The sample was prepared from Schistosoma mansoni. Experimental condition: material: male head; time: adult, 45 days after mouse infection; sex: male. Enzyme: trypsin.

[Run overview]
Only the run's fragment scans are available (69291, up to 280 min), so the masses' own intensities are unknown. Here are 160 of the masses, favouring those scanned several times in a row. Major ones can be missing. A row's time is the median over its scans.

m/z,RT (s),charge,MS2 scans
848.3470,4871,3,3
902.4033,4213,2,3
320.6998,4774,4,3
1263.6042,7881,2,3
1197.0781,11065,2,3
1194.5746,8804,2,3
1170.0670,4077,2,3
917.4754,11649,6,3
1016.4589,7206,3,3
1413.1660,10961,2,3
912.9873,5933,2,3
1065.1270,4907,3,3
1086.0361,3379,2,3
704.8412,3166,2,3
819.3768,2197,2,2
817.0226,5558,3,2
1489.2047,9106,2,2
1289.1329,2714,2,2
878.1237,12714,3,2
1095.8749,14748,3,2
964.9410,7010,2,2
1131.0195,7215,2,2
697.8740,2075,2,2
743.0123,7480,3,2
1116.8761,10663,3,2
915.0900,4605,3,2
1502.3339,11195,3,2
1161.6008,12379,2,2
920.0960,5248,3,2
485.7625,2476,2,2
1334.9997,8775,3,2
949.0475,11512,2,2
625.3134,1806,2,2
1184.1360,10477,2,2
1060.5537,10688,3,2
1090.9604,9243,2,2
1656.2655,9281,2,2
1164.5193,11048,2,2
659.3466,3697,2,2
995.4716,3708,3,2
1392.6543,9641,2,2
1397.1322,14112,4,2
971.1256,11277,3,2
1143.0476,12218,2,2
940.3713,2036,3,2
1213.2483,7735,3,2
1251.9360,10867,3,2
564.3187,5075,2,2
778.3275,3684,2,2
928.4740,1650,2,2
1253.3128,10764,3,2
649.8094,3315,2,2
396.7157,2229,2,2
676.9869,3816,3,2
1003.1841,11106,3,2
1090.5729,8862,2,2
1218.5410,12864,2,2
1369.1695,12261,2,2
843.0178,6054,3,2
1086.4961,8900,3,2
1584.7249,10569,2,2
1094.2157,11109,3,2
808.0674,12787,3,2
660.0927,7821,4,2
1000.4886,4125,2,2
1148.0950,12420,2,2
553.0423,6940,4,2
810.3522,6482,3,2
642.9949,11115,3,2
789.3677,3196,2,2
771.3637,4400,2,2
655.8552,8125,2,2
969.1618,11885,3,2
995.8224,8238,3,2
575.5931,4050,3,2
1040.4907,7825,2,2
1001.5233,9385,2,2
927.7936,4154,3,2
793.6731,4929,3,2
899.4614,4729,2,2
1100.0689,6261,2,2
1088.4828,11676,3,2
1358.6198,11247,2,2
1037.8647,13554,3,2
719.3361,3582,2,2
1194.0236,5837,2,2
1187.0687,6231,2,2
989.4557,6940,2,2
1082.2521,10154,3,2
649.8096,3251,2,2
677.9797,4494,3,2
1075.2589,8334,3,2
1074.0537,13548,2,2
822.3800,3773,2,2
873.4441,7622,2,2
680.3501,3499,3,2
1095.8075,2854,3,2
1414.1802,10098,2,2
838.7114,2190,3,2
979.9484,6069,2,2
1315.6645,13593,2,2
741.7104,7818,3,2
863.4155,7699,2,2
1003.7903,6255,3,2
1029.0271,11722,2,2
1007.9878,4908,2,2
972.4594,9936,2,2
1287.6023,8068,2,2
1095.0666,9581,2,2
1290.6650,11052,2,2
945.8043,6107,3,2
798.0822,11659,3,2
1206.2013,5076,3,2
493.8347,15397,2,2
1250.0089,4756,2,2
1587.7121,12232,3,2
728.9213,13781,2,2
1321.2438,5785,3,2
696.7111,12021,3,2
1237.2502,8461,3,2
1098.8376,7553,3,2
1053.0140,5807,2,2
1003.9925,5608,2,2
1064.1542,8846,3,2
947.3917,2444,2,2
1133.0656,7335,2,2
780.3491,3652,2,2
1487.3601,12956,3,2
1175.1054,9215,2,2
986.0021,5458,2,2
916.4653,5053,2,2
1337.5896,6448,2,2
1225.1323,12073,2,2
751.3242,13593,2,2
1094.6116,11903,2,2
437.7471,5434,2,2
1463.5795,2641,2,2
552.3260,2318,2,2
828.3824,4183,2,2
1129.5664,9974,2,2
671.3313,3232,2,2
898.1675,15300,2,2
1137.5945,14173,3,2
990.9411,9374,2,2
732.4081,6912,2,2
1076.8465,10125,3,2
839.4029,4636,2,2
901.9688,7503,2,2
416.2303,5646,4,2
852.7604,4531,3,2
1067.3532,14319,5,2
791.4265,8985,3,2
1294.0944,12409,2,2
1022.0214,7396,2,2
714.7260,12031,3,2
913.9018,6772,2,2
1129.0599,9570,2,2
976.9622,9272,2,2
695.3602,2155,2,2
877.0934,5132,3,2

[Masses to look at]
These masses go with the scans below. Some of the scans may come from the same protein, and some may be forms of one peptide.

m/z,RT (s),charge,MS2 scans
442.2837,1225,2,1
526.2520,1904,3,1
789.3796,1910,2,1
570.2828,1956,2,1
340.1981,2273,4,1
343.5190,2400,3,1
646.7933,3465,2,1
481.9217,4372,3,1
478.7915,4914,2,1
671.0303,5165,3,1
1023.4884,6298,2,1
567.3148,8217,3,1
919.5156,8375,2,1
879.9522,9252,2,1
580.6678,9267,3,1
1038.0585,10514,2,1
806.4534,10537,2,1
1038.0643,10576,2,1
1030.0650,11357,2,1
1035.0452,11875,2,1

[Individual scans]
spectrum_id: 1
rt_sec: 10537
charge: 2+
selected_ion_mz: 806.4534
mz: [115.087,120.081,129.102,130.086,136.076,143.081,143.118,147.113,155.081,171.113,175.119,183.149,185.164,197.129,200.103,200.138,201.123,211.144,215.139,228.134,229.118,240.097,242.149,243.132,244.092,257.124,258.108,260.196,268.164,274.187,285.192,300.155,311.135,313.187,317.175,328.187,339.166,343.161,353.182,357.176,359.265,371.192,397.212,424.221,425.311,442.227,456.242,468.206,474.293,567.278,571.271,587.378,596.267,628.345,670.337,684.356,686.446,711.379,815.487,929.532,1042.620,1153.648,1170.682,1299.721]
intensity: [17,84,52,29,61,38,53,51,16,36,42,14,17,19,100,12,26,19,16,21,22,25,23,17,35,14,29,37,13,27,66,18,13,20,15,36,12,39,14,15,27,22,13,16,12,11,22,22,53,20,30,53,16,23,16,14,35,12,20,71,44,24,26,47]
Best candidate: AAGLEQLNEVLDVIK
Chance of being right: 99%
Also possible: none found
Fragment matches: [(147.113, "y1"), (260.196, "y2"), (359.265, "y3"), (474.293, "y4"), (587.378, "y5"), (686.446, "y6"), (815.487, "y7"), (929.532, "y8"), (1042.620, "y9"), (1170.682, "y10"), (1299.721, "y11"), (143.081, "b2"), (200.103, "b3"), (313.187, "b4"), (442.227, "b5"), (129.102, "y1-18"), (130.086, "y1-17"), (1153.648, "y10-17"), (424.221, "b5-18"), (115.087, "a2"), (285.192, "a4"), (242.149, "int(AGL)"), (300.155, "int(GLE)"), (328.187, "int(VLD)"), (339.166, "int(LNE-18)"), (343.161, "int(NEV)"), (353.182, "int(LEQ-18)"), (357.176, "int(LNE)"), (371.192, "int(LEQ)"), (456.242, "int(LNEV)")]

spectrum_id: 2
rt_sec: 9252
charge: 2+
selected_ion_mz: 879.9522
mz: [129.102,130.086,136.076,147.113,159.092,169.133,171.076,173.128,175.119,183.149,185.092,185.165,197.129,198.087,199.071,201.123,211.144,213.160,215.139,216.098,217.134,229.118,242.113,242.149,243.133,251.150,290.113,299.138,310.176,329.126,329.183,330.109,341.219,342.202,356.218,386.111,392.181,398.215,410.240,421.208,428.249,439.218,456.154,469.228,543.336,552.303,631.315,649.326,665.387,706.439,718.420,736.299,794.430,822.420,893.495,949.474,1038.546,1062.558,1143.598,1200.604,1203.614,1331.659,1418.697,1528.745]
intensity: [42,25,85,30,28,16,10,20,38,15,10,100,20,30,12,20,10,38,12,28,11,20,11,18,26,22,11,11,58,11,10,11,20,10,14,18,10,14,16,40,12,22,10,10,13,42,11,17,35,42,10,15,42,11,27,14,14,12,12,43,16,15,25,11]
Best candidate: VIQSMGSYVELLEYK
Chance of being right: 99%
Also possible: none found
Fragment matches: [(147.113, "y1"), (310.176, "y2"), (439.218, "y3"), (552.303, "y4"), (665.387, "y5"), (794.430, "y6"), (893.495, "y7"), (1143.598, "y9"), (1200.604, "y10"), (1331.659, "y11"), (1418.697, "y12"), (213.160, "b2"), (341.219, "b3"), (428.249, "b4"), (129.102, "y1-18"), (130.086, "y1-17"), (421.208, "y3-18"), (1038.546, "y8-18"), (1528.745, "y13-18"), (410.240, "b4-18"), (185.165, "a2"), (198.087, "int(QS-18)"), (201.123, "int(VE-28)"), (215.139, "int(EL-28)"), (216.098, "int(QS)"), (229.118, "int(VE)"), (242.149, "int(IQ)"), (243.133, "int(EL)"), (329.183, "int(IQS)"), (342.202, "int(VEL)"), (356.218, "int(ELL)"), (392.181, "int(YVE)"), (136.076, "immonium Y")]

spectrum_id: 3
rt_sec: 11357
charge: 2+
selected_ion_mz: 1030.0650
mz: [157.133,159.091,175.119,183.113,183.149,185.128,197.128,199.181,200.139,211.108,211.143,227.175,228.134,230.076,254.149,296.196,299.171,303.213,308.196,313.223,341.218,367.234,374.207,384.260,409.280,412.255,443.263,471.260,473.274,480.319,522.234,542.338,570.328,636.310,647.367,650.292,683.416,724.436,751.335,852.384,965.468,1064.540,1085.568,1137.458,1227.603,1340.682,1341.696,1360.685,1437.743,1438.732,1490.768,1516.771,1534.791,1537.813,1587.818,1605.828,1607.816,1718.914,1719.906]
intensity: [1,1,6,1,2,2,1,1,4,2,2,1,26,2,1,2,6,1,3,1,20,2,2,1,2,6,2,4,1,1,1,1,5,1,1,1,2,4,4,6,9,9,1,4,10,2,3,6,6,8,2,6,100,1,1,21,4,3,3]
Best candidate: INLIAPPLYVLTTQTMDR
Chance of being right: 99%
Also possible: none found
Fragment matches: [(175.119, "y1"), (522.234, "y4"), (650.292, "y5"), (751.335, "y6"), (852.384, "y7"), (965.468, "y8"), (1064.540, "y9"), (1227.603, "y10"), (1340.682, "y11"), (1437.743, "y12"), (1534.791, "y13"), (1605.828, "y14"), (1718.914, "y15"), (228.134, "b2"), (341.218, "b3"), (1516.771, "y13-18"), (1587.818, "y14-18"), (211.108, "b2-17"), (200.139, "a2"), (313.223, "a3"), (157.133, "int(IA-28)"), (183.149, "int(PL-28)"), (185.128, "int(IA)"), (199.181, "int(LI-28)"), (211.143, "int(PL)"), (227.175, "int(LI)"), (308.196, "int(PPL)"), (374.207, "int(PLY)"), (412.255, "int(NLIA)"), (471.260, "int(PPLY)"), (473.274, "int(PLYV)"), (570.328, "int(PPLYV)"), (683.416, "int(PPLYVL)"), (1341.696, "y11 M+1"), (1719.906, "y15 M+1")]

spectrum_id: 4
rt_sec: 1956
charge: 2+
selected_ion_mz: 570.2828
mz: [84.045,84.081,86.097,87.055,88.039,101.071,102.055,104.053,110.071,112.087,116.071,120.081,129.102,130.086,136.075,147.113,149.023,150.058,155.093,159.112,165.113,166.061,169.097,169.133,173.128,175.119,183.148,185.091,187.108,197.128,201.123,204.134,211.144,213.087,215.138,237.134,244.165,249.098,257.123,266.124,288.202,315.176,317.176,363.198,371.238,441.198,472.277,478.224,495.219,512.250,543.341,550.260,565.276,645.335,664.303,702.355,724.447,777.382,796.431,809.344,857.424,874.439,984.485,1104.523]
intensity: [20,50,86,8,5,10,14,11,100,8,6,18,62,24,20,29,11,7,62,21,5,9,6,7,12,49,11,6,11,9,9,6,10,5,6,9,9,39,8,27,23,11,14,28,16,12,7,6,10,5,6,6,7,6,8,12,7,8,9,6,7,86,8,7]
Best candidate: HQPLWDSTR
Chance of being right: 99%
Also possible: none found
Fragment matches: [(175.119, "y1"), (363.198, "y3"), (478.224, "y4"), (664.303, "y5"), (874.439, "y7"), (266.124, "b2"), (984.485, "y8-18"), (249.098, "b2-17"), (512.250, "int(PLWD)"), (84.045, "immonium Q-17"), (86.097, "immonium L/I"), (88.039, "immonium D"), (101.071, "immonium Q"), (110.071, "immonium H"), (112.087, "immonium R-17")]

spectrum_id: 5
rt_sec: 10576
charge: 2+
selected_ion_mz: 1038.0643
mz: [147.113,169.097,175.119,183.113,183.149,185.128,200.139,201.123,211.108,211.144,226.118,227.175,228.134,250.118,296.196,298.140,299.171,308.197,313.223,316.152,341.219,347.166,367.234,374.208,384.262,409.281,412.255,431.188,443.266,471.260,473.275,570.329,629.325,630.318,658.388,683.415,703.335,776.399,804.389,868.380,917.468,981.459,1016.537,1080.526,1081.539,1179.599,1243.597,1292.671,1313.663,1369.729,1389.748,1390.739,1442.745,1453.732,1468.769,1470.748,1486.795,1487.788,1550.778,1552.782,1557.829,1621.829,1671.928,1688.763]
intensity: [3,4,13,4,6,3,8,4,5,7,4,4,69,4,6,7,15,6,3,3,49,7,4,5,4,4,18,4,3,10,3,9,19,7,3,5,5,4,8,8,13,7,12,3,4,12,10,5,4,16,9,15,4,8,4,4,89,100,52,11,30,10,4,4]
Compared with scan 3, the neutral mass is about 16.00 Da heavier. The peaks in common include that scan's b2, b3 and y1. Moved by the same mass: that scan's y7 to 868.380, y8 to 981.459, y9 to 1080.526, y10 to 1243.597, y12 to 1453.732.
Best candidate: INLIAPPLYVLTTQTM(ox)DR
Chance of being right: 99%
Also possible: none found
Fragment matches: [(175.119, "y1"), (868.380, "y7"), (981.459, "y8"), (1080.526, "y9"), (1243.597, "y10"), (1453.732, "y12"), (1550.778, "y13"), (1621.829, "y14"), (228.134, "b2"), (341.219, "b3"), (703.335, "y6-64"), (804.389, "y7-64"), (917.468, "y8-64"), (1016.537, "y9-64"), (1179.599, "y10-64"), (1486.795, "y13-64"), (1557.829, "y14-64"), (211.108, "b2-17"), (200.139, "a2"), (313.223, "a3"), (308.197, "int(PPL)"), (374.208, "int(PLY)"), (412.255, "int(NLIA)"), (471.260, "int(PPLY)"), (473.275, "int(PLYV)"), (570.329, "int(PPLYV)"), (683.415, "int(PPLYVL)"), (1081.539, "y9 M+1"), (1487.788, "y13-64 M+1")]

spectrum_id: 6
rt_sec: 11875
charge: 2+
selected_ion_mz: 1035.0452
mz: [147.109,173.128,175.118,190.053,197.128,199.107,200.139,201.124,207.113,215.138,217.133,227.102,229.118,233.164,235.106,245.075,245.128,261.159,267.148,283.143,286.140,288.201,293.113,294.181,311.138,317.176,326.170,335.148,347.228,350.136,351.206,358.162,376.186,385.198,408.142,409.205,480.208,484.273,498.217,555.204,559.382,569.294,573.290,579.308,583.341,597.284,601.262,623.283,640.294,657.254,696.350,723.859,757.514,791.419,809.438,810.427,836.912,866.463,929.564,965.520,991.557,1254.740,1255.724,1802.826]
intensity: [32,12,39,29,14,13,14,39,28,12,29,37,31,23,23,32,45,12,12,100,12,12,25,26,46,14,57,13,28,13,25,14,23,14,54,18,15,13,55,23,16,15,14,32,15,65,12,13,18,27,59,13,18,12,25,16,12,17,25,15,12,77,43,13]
Best candidate: FYEDLFPEVGDVVLVTVK
Chance of being right: 90%
Also possible: none found
Fragment matches: [(347.228, "y3"), (559.382, "y5"), (757.514, "y7"), (929.564, "y9"), (1254.740, "y12"), (311.138, "b2"), (555.204, "b4"), (283.143, "a2"), (286.140, "int(EVG)"), (326.170, "int(PEV)"), (358.162, "int(EDL)"), (376.186, "int(DLF)"), (408.142, "int(YED)"), (498.217, "int(PEVGD)"), (597.284, "int(PEVGDV)")]

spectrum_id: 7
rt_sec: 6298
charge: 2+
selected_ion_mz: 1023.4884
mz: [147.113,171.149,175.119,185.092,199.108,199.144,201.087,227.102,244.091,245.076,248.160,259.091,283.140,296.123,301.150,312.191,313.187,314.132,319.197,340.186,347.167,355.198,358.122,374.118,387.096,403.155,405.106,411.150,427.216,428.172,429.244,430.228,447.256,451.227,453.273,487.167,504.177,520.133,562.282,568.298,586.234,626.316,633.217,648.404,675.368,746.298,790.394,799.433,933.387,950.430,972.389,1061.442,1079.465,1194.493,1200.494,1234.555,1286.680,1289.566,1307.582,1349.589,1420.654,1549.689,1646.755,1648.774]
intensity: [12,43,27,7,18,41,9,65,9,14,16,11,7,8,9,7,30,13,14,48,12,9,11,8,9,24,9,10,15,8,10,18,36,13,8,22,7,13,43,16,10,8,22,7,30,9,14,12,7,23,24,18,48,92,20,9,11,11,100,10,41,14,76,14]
Best candidate: VVNSPEILDEC(cam)DIDQATK
Chance of being right: 99%
Also possible: none found
Fragment matches: [(147.113, "y1"), (248.160, "y2"), (319.197, "y3"), (447.256, "y4"), (562.282, "y5"), (675.368, "y6"), (790.394, "y7"), (950.430, "y8"), (1079.465, "y9"), (1194.493, "y10"), (1307.582, "y11"), (1420.654, "y12"), (1549.689, "y13"), (1646.755, "y14"), (199.144, "b2"), (313.187, "b3"), (626.316, "b6"), (429.244, "y4-18"), (430.228, "y4-17"), (1289.566, "y11-18"), (171.149, "a2"), (185.092, "int(SP)"), (199.108, "int(PE-28)"), (227.102, "int(PE)"), (244.091, "int(DQ)"), (245.076, "int(DE)"), (283.140, "int(VNS-18)"), (296.123, "int(SPE-18)"), (301.150, "int(VNS)"), (314.132, "int(SPE)"), (340.186, "int(PEI)"), (387.096, "int(DEC(cam)-18)"), (405.106, "int(DEC(cam))"), (427.216, "int(SPEI)"), (453.273, "int(PEIL)"), (504.177, "int(C(cam)DID)"), (520.133, "int(DEC(cam)D)"), (568.298, "int(PEILD)")]

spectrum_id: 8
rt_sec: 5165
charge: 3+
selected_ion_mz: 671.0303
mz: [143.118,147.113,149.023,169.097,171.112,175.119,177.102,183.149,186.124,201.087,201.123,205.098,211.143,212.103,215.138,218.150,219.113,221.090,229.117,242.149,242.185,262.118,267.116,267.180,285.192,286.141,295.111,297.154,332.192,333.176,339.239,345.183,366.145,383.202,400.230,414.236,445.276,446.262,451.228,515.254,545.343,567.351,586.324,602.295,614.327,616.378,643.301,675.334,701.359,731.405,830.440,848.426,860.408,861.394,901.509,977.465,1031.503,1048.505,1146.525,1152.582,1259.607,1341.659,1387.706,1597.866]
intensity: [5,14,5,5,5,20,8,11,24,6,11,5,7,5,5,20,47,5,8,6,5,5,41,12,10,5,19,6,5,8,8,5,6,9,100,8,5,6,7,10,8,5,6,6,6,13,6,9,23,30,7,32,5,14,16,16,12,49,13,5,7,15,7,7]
Best candidate: no reliable match
Several fragments fit a peptide of similar m/z: YMAEFSVDPQR (2+, m/z 671.81): y1 175.119, b2 295.111, y3 400.230, y4 515.254, y5 614.327, y6 701.359, y7 848.426, y8 977.465, y9 1048.505

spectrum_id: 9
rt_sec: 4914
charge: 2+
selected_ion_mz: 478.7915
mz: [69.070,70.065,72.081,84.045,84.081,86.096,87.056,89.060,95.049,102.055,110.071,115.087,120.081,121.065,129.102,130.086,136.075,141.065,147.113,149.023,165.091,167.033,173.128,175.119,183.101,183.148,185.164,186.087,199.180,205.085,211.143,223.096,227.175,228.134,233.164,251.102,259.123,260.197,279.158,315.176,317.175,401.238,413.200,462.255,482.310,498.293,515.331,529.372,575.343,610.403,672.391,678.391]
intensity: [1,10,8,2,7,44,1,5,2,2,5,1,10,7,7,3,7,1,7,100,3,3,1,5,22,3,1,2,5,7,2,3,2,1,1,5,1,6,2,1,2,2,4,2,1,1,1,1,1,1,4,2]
Best candidate: ANEILGVLK
Chance of being right: 99%
Also possible: none found
Fragment matches: [(147.113, "y1"), (260.197, "y2"), (529.372, "y5"), (186.087, "b2"), (129.102, "y1-18"), (130.086, "y1-17"), (72.081, "immonium V"), (84.045, "immonium E-18"), (84.081, "immonium K-17"), (86.096, "immonium L/I"), (87.056, "immonium N"), (102.055, "immonium E")]

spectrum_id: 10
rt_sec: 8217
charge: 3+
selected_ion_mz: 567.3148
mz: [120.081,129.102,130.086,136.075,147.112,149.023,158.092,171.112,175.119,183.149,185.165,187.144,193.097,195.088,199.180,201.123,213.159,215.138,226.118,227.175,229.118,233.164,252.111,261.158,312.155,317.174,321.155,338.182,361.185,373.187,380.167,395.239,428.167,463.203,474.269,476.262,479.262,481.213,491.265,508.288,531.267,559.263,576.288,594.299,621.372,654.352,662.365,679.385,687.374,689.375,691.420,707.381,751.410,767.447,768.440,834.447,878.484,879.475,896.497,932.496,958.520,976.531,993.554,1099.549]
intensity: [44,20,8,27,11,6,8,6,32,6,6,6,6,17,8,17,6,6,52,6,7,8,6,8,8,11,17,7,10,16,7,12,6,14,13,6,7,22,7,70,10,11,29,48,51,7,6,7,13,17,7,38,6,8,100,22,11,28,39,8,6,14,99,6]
Best candidate: GHGQTLLPQFLGLYR
Chance of being right: 99%
Also possible: none found
Fragment matches: [(175.119, "y1"), (338.182, "y2"), (508.288, "y4"), (621.372, "y5"), (768.440, "y6"), (896.497, "y7"), (993.554, "y8"), (195.088, "b2"), (252.111, "b3"), (380.167, "b4"), (481.213, "b5"), (594.299, "b6"), (707.381, "b7"), (932.496, "b9"), (158.092, "y1-17"), (321.155, "y2-17"), (491.265, "y4-17"), (751.410, "y6-17"), (879.475, "y7-17"), (976.531, "y8-17"), (463.203, "b5-18"), (576.288, "b6-18"), (689.375, "b7-18"), (679.385, "a7"), (171.112, "int(LG)"), (187.144, "int(TL-28)"), (199.180, "int(LL-28)"), (215.138, "int(TL)"), (226.118, "int(PQ)"), (227.175, "int(LL)"), (233.164, "int(FL-28)"), (261.158, "int(FL)"), (373.187, "int(PQF)"), (120.081, "immonium F"), (136.075, "immonium Y")]

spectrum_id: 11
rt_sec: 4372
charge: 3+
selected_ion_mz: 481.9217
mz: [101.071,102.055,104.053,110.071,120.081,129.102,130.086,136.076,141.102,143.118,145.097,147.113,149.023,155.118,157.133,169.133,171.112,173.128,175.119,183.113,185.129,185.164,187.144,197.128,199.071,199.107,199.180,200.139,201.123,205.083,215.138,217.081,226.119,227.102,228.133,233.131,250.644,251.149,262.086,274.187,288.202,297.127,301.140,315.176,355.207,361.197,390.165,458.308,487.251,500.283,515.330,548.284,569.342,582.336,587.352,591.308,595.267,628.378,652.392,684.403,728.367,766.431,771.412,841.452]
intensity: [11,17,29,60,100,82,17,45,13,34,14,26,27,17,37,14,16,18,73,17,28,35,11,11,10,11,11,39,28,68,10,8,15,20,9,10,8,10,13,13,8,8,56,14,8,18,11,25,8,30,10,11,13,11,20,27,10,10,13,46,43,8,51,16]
Best candidate: NIGGM(ox)ILHSELSR selected as M+1
Chance of being right: 70%
Also possible: none found
Fragment matches: [(175.119, "y1"), (591.308, "y5"), (728.367, "y6"), (841.452, "y7"), (228.133, "b2"), (487.251, "y4-17"), (200.139, "a2"), (262.086, "int(GGM(ox))"), (102.055, "immonium E"), (104.053, "immonium M"), (110.071, "immonium H")]

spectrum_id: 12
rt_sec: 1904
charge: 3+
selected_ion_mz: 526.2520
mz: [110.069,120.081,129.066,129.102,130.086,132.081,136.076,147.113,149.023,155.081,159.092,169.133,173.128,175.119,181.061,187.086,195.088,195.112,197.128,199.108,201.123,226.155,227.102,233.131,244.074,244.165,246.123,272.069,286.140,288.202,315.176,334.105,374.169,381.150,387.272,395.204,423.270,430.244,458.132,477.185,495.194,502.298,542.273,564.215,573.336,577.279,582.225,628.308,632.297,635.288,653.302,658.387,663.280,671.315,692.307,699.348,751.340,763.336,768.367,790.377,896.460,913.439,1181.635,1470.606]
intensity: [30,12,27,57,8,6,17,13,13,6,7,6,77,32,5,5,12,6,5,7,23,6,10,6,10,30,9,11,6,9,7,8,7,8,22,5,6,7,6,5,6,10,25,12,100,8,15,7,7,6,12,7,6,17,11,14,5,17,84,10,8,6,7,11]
Best candidate: HGADGGSVKPEFYGR
Chance of being right: 90%
Also possible: none found
Fragment matches: [(175.119, "y1"), (395.204, "y3"), (542.273, "y4"), (671.315, "y5"), (768.367, "y6"), (896.460, "y7"), (195.088, "b2"), (381.150, "b4"), (495.194, "b6"), (582.225, "b7"), (653.302, "y5-18"), (751.340, "y6-17"), (477.185, "b6-18"), (564.215, "b7-18"), (663.280, "b8-18"), (374.169, "int(PEF)"), (110.069, "immonium H"), (120.081, "immonium F"), (136.076, "immonium Y")]

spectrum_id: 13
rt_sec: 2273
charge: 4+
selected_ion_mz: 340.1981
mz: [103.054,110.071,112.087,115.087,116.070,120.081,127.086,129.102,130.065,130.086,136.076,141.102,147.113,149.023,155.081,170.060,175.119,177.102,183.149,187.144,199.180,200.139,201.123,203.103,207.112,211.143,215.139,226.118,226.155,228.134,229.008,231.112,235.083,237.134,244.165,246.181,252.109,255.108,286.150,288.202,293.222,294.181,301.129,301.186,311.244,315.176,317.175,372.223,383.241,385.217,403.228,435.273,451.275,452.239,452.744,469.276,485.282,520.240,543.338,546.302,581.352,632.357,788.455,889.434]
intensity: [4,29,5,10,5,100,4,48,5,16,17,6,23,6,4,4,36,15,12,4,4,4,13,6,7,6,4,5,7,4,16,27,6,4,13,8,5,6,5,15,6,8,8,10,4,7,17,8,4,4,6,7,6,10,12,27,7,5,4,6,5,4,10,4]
Best candidate: LKPLWNHPAGPK
Chance of being right: 90%
Also possible: none found
Fragment matches: [(147.113, "y1"), (244.165, "y2"), (301.186, "y3"), (372.223, "y4"), (469.276, "y5"), (129.102, "y1-18"), (130.086, "y1-17"), (226.155, "y2-18"), (889.434, "y8-17"), (311.244, "a3"), (110.071, "immonium H")]

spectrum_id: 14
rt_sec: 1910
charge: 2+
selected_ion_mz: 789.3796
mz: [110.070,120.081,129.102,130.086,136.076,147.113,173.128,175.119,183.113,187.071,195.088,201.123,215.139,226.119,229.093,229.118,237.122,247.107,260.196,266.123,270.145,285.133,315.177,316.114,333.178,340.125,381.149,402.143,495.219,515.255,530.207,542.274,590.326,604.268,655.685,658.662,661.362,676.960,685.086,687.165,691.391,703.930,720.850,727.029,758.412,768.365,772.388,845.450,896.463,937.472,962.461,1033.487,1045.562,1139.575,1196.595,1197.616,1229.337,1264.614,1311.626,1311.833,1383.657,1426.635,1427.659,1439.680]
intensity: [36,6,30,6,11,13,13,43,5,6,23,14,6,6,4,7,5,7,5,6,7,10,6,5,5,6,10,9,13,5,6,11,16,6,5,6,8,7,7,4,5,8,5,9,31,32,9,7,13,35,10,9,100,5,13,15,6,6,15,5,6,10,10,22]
Best candidate: HGADGGSVKPEFYGR selected as M+1
Chance of being right: 99%
Also possible: none found
Fragment matches: [(175.119, "y1"), (542.274, "y4"), (768.365, "y6"), (896.463, "y7"), (1139.575, "y10"), (1196.595, "y11"), (1311.626, "y12"), (1439.680, "y14"), (195.088, "b2"), (266.123, "b3"), (381.149, "b4"), (110.070, "immonium H"), (120.081, "immonium F"), (136.076, "immonium Y")]

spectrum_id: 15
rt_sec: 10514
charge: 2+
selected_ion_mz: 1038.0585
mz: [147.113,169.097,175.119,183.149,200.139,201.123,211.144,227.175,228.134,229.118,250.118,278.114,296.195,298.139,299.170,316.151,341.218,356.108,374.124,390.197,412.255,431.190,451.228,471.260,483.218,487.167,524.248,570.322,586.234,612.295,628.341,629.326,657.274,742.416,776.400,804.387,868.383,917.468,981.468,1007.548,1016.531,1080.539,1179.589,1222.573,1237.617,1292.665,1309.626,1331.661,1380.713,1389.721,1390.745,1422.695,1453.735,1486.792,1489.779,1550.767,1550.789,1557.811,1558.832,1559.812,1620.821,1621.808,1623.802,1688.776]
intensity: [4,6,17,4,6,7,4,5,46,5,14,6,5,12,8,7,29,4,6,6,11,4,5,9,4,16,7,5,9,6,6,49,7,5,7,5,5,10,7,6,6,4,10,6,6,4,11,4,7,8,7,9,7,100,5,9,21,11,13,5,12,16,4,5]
The same precursor as scan 5. The peaks in common include scan 5's b2, b3, y1, y7, y8, y9, y12 and y13.
Best candidate: INLIAPPLYVLTTQTM(ox)DR
Chance of being right: 99%
Also possible: none found
Fragment matches: [(175.119, "y1"), (868.383, "y7"), (981.468, "y8"), (1080.539, "y9"), (1453.735, "y12"), (1550.789, "y13"), (228.134, "b2"), (341.218, "b3"), (804.387, "y7-64"), (917.468, "y8-64"), (1016.531, "y9-64"), (1486.792, "y13-64"), (200.139, "a2"), (412.255, "int(NLIA)"), (471.260, "int(PPLY)")]

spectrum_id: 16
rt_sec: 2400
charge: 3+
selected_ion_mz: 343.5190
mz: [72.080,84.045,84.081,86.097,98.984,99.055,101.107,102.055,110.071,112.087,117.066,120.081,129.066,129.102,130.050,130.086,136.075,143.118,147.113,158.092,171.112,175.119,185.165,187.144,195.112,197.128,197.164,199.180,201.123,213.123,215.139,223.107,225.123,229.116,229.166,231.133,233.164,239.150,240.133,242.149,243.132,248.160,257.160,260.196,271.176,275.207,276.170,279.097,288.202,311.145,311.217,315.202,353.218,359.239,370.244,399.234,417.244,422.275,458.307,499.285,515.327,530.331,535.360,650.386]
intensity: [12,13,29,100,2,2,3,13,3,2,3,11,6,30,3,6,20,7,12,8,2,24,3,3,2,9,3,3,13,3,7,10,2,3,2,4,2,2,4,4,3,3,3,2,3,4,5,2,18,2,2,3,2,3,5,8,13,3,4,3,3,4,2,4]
Best candidate: AGSYDIFKK
Chance of being right: 99%
Also possible: none found
Fragment matches: [(147.113, "y1"), (275.207, "y2"), (422.275, "y3"), (535.360, "y4"), (650.386, "y5"), (129.066, "b2"), (129.102, "y1-18"), (130.086, "y1-17"), (84.081, "immonium K-17"), (86.097, "immonium L/I"), (101.107, "immonium K"), (120.081, "immonium F"), (136.075, "immonium Y")]
Probably mixed in: KQLEIEIR (3+, m/z 343.54): y1 175.119, b2 257.160, y2 288.202, b3 370.244, y3 417.244, b4 499.285, y4 530.331

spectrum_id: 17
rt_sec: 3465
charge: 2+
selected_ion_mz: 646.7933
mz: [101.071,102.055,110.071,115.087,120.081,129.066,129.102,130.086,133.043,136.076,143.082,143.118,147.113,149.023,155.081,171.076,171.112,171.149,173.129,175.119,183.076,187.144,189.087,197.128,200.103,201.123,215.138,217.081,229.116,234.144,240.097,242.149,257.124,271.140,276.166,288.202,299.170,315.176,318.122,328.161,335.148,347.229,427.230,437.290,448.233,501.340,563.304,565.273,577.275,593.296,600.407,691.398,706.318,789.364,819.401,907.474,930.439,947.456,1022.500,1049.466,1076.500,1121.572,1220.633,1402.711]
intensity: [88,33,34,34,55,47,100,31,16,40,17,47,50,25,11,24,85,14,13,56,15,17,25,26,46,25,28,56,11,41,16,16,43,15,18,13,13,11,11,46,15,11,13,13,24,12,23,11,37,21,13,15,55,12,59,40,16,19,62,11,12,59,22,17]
Best candidate: TDEQLEELC(cam)R
Chance of being right: 99%
Also possible: none found
Fragment matches: [(175.119, "y1"), (335.148, "y2"), (448.233, "y3"), (577.275, "y4"), (706.318, "y5"), (819.401, "y6"), (947.456, "y7"), (1076.500, "y8"), (217.081, "b2"), (318.122, "y2-17"), (930.439, "y7-17"), (189.087, "a2"), (101.071, "immonium Q"), (102.055, "immonium E"), (133.043, "immonium C(cam)")]

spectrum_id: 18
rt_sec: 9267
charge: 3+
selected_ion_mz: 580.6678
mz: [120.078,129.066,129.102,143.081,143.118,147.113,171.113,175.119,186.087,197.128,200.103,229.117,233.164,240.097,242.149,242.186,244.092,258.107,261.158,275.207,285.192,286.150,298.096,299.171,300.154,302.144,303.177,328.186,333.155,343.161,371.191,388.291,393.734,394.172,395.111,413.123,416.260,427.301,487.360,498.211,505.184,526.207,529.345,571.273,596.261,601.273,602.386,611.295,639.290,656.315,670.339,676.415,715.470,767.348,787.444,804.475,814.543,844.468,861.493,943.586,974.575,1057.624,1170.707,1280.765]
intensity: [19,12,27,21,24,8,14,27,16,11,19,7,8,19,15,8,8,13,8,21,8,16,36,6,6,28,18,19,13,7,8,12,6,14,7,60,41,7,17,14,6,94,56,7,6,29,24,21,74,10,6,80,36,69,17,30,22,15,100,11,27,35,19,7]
Against scan 1, the neutral mass is about 128.09 Da heavier. Recurring here: scan 1's b2, b3 and y1. Moved by the same mass: scan 1's y2 to 388.291 (y3 here), y3 to 487.360 (y4 here), y4 to 602.386 (y5 here), y5 to 715.470 (y6 here), y6 to 814.543 (y7 here).
Best candidate: AAGLEQLNEVLDVIKK
Chance of being right: 99%
Also possible: none found
Fragment matches: [(147.113, "y1"), (275.207, "y2"), (388.291, "y3"), (487.360, "y4"), (602.386, "y5"), (715.470, "y6"), (814.543, "y7"), (943.586, "y8"), (1057.624, "y9"), (1170.707, "y10"), (143.081, "b2"), (200.103, "b3"), (129.102, "y1-18"), (1280.765, "y11-18")]
Probably mixed in: C(cam)HDLLQIGQFLIQR (3+, m/z 580.98): y1 175.119, b2 298.096, y2 303.177, b3 413.123, y3 416.260, b4 526.207, y4 529.345, b5 639.290, y5 676.415, b6 767.348, y6 804.475, y7 861.493, y8 974.575

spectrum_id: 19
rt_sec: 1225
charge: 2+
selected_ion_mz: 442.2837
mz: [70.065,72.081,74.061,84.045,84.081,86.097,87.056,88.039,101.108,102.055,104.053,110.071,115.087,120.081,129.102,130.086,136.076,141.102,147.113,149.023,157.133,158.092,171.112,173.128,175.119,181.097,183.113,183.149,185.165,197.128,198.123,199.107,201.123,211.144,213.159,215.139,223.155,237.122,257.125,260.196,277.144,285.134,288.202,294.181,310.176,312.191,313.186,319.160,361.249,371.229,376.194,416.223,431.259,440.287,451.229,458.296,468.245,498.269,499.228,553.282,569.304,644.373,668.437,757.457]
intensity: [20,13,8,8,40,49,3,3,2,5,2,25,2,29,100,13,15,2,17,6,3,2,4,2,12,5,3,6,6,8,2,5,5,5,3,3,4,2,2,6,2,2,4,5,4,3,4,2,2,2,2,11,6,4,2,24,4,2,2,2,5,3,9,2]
Best candidate: SKPLPTLK
Chance of being right: 99%
Also possible: none found
Fragment matches: [(147.113, "y1"), (260.196, "y2"), (361.249, "y3"), (458.296, "y4"), (668.437, "y6"), (313.186, "b3"), (129.102, "y1-18"), (130.086, "y1-17"), (440.287, "y4-18"), (198.123, "b2-18"), (199.107, "b2-17"), (294.181, "int(LPT-18)"), (312.191, "int(LPT)"), (70.065, "immonium P"), (74.061, "immonium T"), (84.081, "immonium K-17"), (86.097, "immonium L/I"), (101.108, "immonium K")]

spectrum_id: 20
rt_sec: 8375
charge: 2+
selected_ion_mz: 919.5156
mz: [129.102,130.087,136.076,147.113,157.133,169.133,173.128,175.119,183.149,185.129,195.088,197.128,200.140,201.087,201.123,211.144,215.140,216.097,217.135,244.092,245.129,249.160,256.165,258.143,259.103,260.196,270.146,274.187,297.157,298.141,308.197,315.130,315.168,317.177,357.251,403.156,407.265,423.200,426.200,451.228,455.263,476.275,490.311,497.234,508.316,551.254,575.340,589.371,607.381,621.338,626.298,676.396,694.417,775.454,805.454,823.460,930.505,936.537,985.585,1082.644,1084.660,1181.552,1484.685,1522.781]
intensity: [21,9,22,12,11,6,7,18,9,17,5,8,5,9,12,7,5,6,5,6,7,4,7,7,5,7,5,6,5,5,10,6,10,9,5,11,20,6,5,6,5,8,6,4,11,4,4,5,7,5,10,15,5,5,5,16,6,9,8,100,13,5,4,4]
Best candidate: unidentified

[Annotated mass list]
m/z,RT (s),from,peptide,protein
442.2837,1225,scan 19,SKPLPTLK,1-phosphatidylinositol-5-phosphate 4-kinase (A0A5K4FBY6)
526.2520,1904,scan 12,HGADGGSVKPEFYGR,1-phosphatidylinositol-5-phosphate 4-kinase (A0A5K4FBY6)
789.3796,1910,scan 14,HGADGGSVKPEFYGR selected as M+1,1-phosphatidylinositol-5-phosphate 4-kinase (A0A5K4FBY6)
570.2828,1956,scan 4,HQPLWDSTR,1-phosphatidylinositol-5-phosphate 4-kinase (A0A5K4FBY6)
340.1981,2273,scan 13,LKPLWNHPAGPK,Mitochondrial pyruvate carrier (G4VLQ2)
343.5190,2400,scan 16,AGSYDIFKK,Eukaryotic translation initiation factor 2 subunit 1 (Q95W35)
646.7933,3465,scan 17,TDEQLEELC(cam)R,Eukaryotic translation initiation factor 2 subunit 1 (Q95W35)
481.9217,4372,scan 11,NIGGM(ox)ILHSELSR selected as M+1 (uncertain),"Eukaryotic translation initiation factor 2 subunit 1 (Q95W35), if the peptide is right"
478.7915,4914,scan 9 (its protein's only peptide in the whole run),ANEILGVLK,Putative glycosyltransferase 14 family member (A0A3Q0KQF4) (rests on one peptide)
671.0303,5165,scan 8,unknown,-
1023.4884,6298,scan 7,VVNSPEILDEC(cam)DIDQATK,Eukaryotic translation initiation factor 2 subunit 1 (Q95W35)
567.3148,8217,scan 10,GHGQTLLPQFLGLYR,1-phosphatidylinositol-5-phosphate 4-kinase (A0A5K4FBY6)
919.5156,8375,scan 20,unknown,-
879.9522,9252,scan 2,VIQSMGSYVELLEYK,Eukaryotic translation initiation factor 2 subunit 1 (Q95W35)
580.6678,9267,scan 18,AAGLEQLNEVLDVIKK,Eukaryotic translation initiation factor 2 subunit 1 (Q95W35)
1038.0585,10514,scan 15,INLIAPPLYVLTTQTM(ox)DR,Eukaryotic translation initiation factor 2 subunit 1 (Q95W35)
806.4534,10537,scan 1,AAGLEQLNEVLDVIK,Eukaryotic translation initiation factor 2 subunit 1 (Q95W35)
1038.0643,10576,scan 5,INLIAPPLYVLTTQTM(ox)DR,Eukaryotic translation initiation factor 2 subunit 1 (Q95W35)
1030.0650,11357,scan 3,INLIAPPLYVLTTQTMDR,Eukaryotic translation initiation factor 2 subunit 1 (Q95W35)
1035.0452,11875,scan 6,FYEDLFPEVGDVVLVTVK,Eukaryotic translation initiation factor 2 subunit 1 (Q95W35)

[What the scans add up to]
- Scans 1, 2, 3, 5, 6, 7, 15, 16, 17 and 18: 8 peptides of Eukaryotic translation initiation factor 2 subunit 1 (Q95W35). These scans cover residues 7-39, 122-131, 145-171 and 225-258 of its 328 residues. Scan 11 may belong here too.
- Scans 4, 10, 12, 14 and 19: 4 peptides of 1-phosphatidylinositol-5-phosphate 4-kinase (A0A5K4FBY6). These scans cover residues 108-116, 158-172, 279-286 and 538-552 of its 563 residues.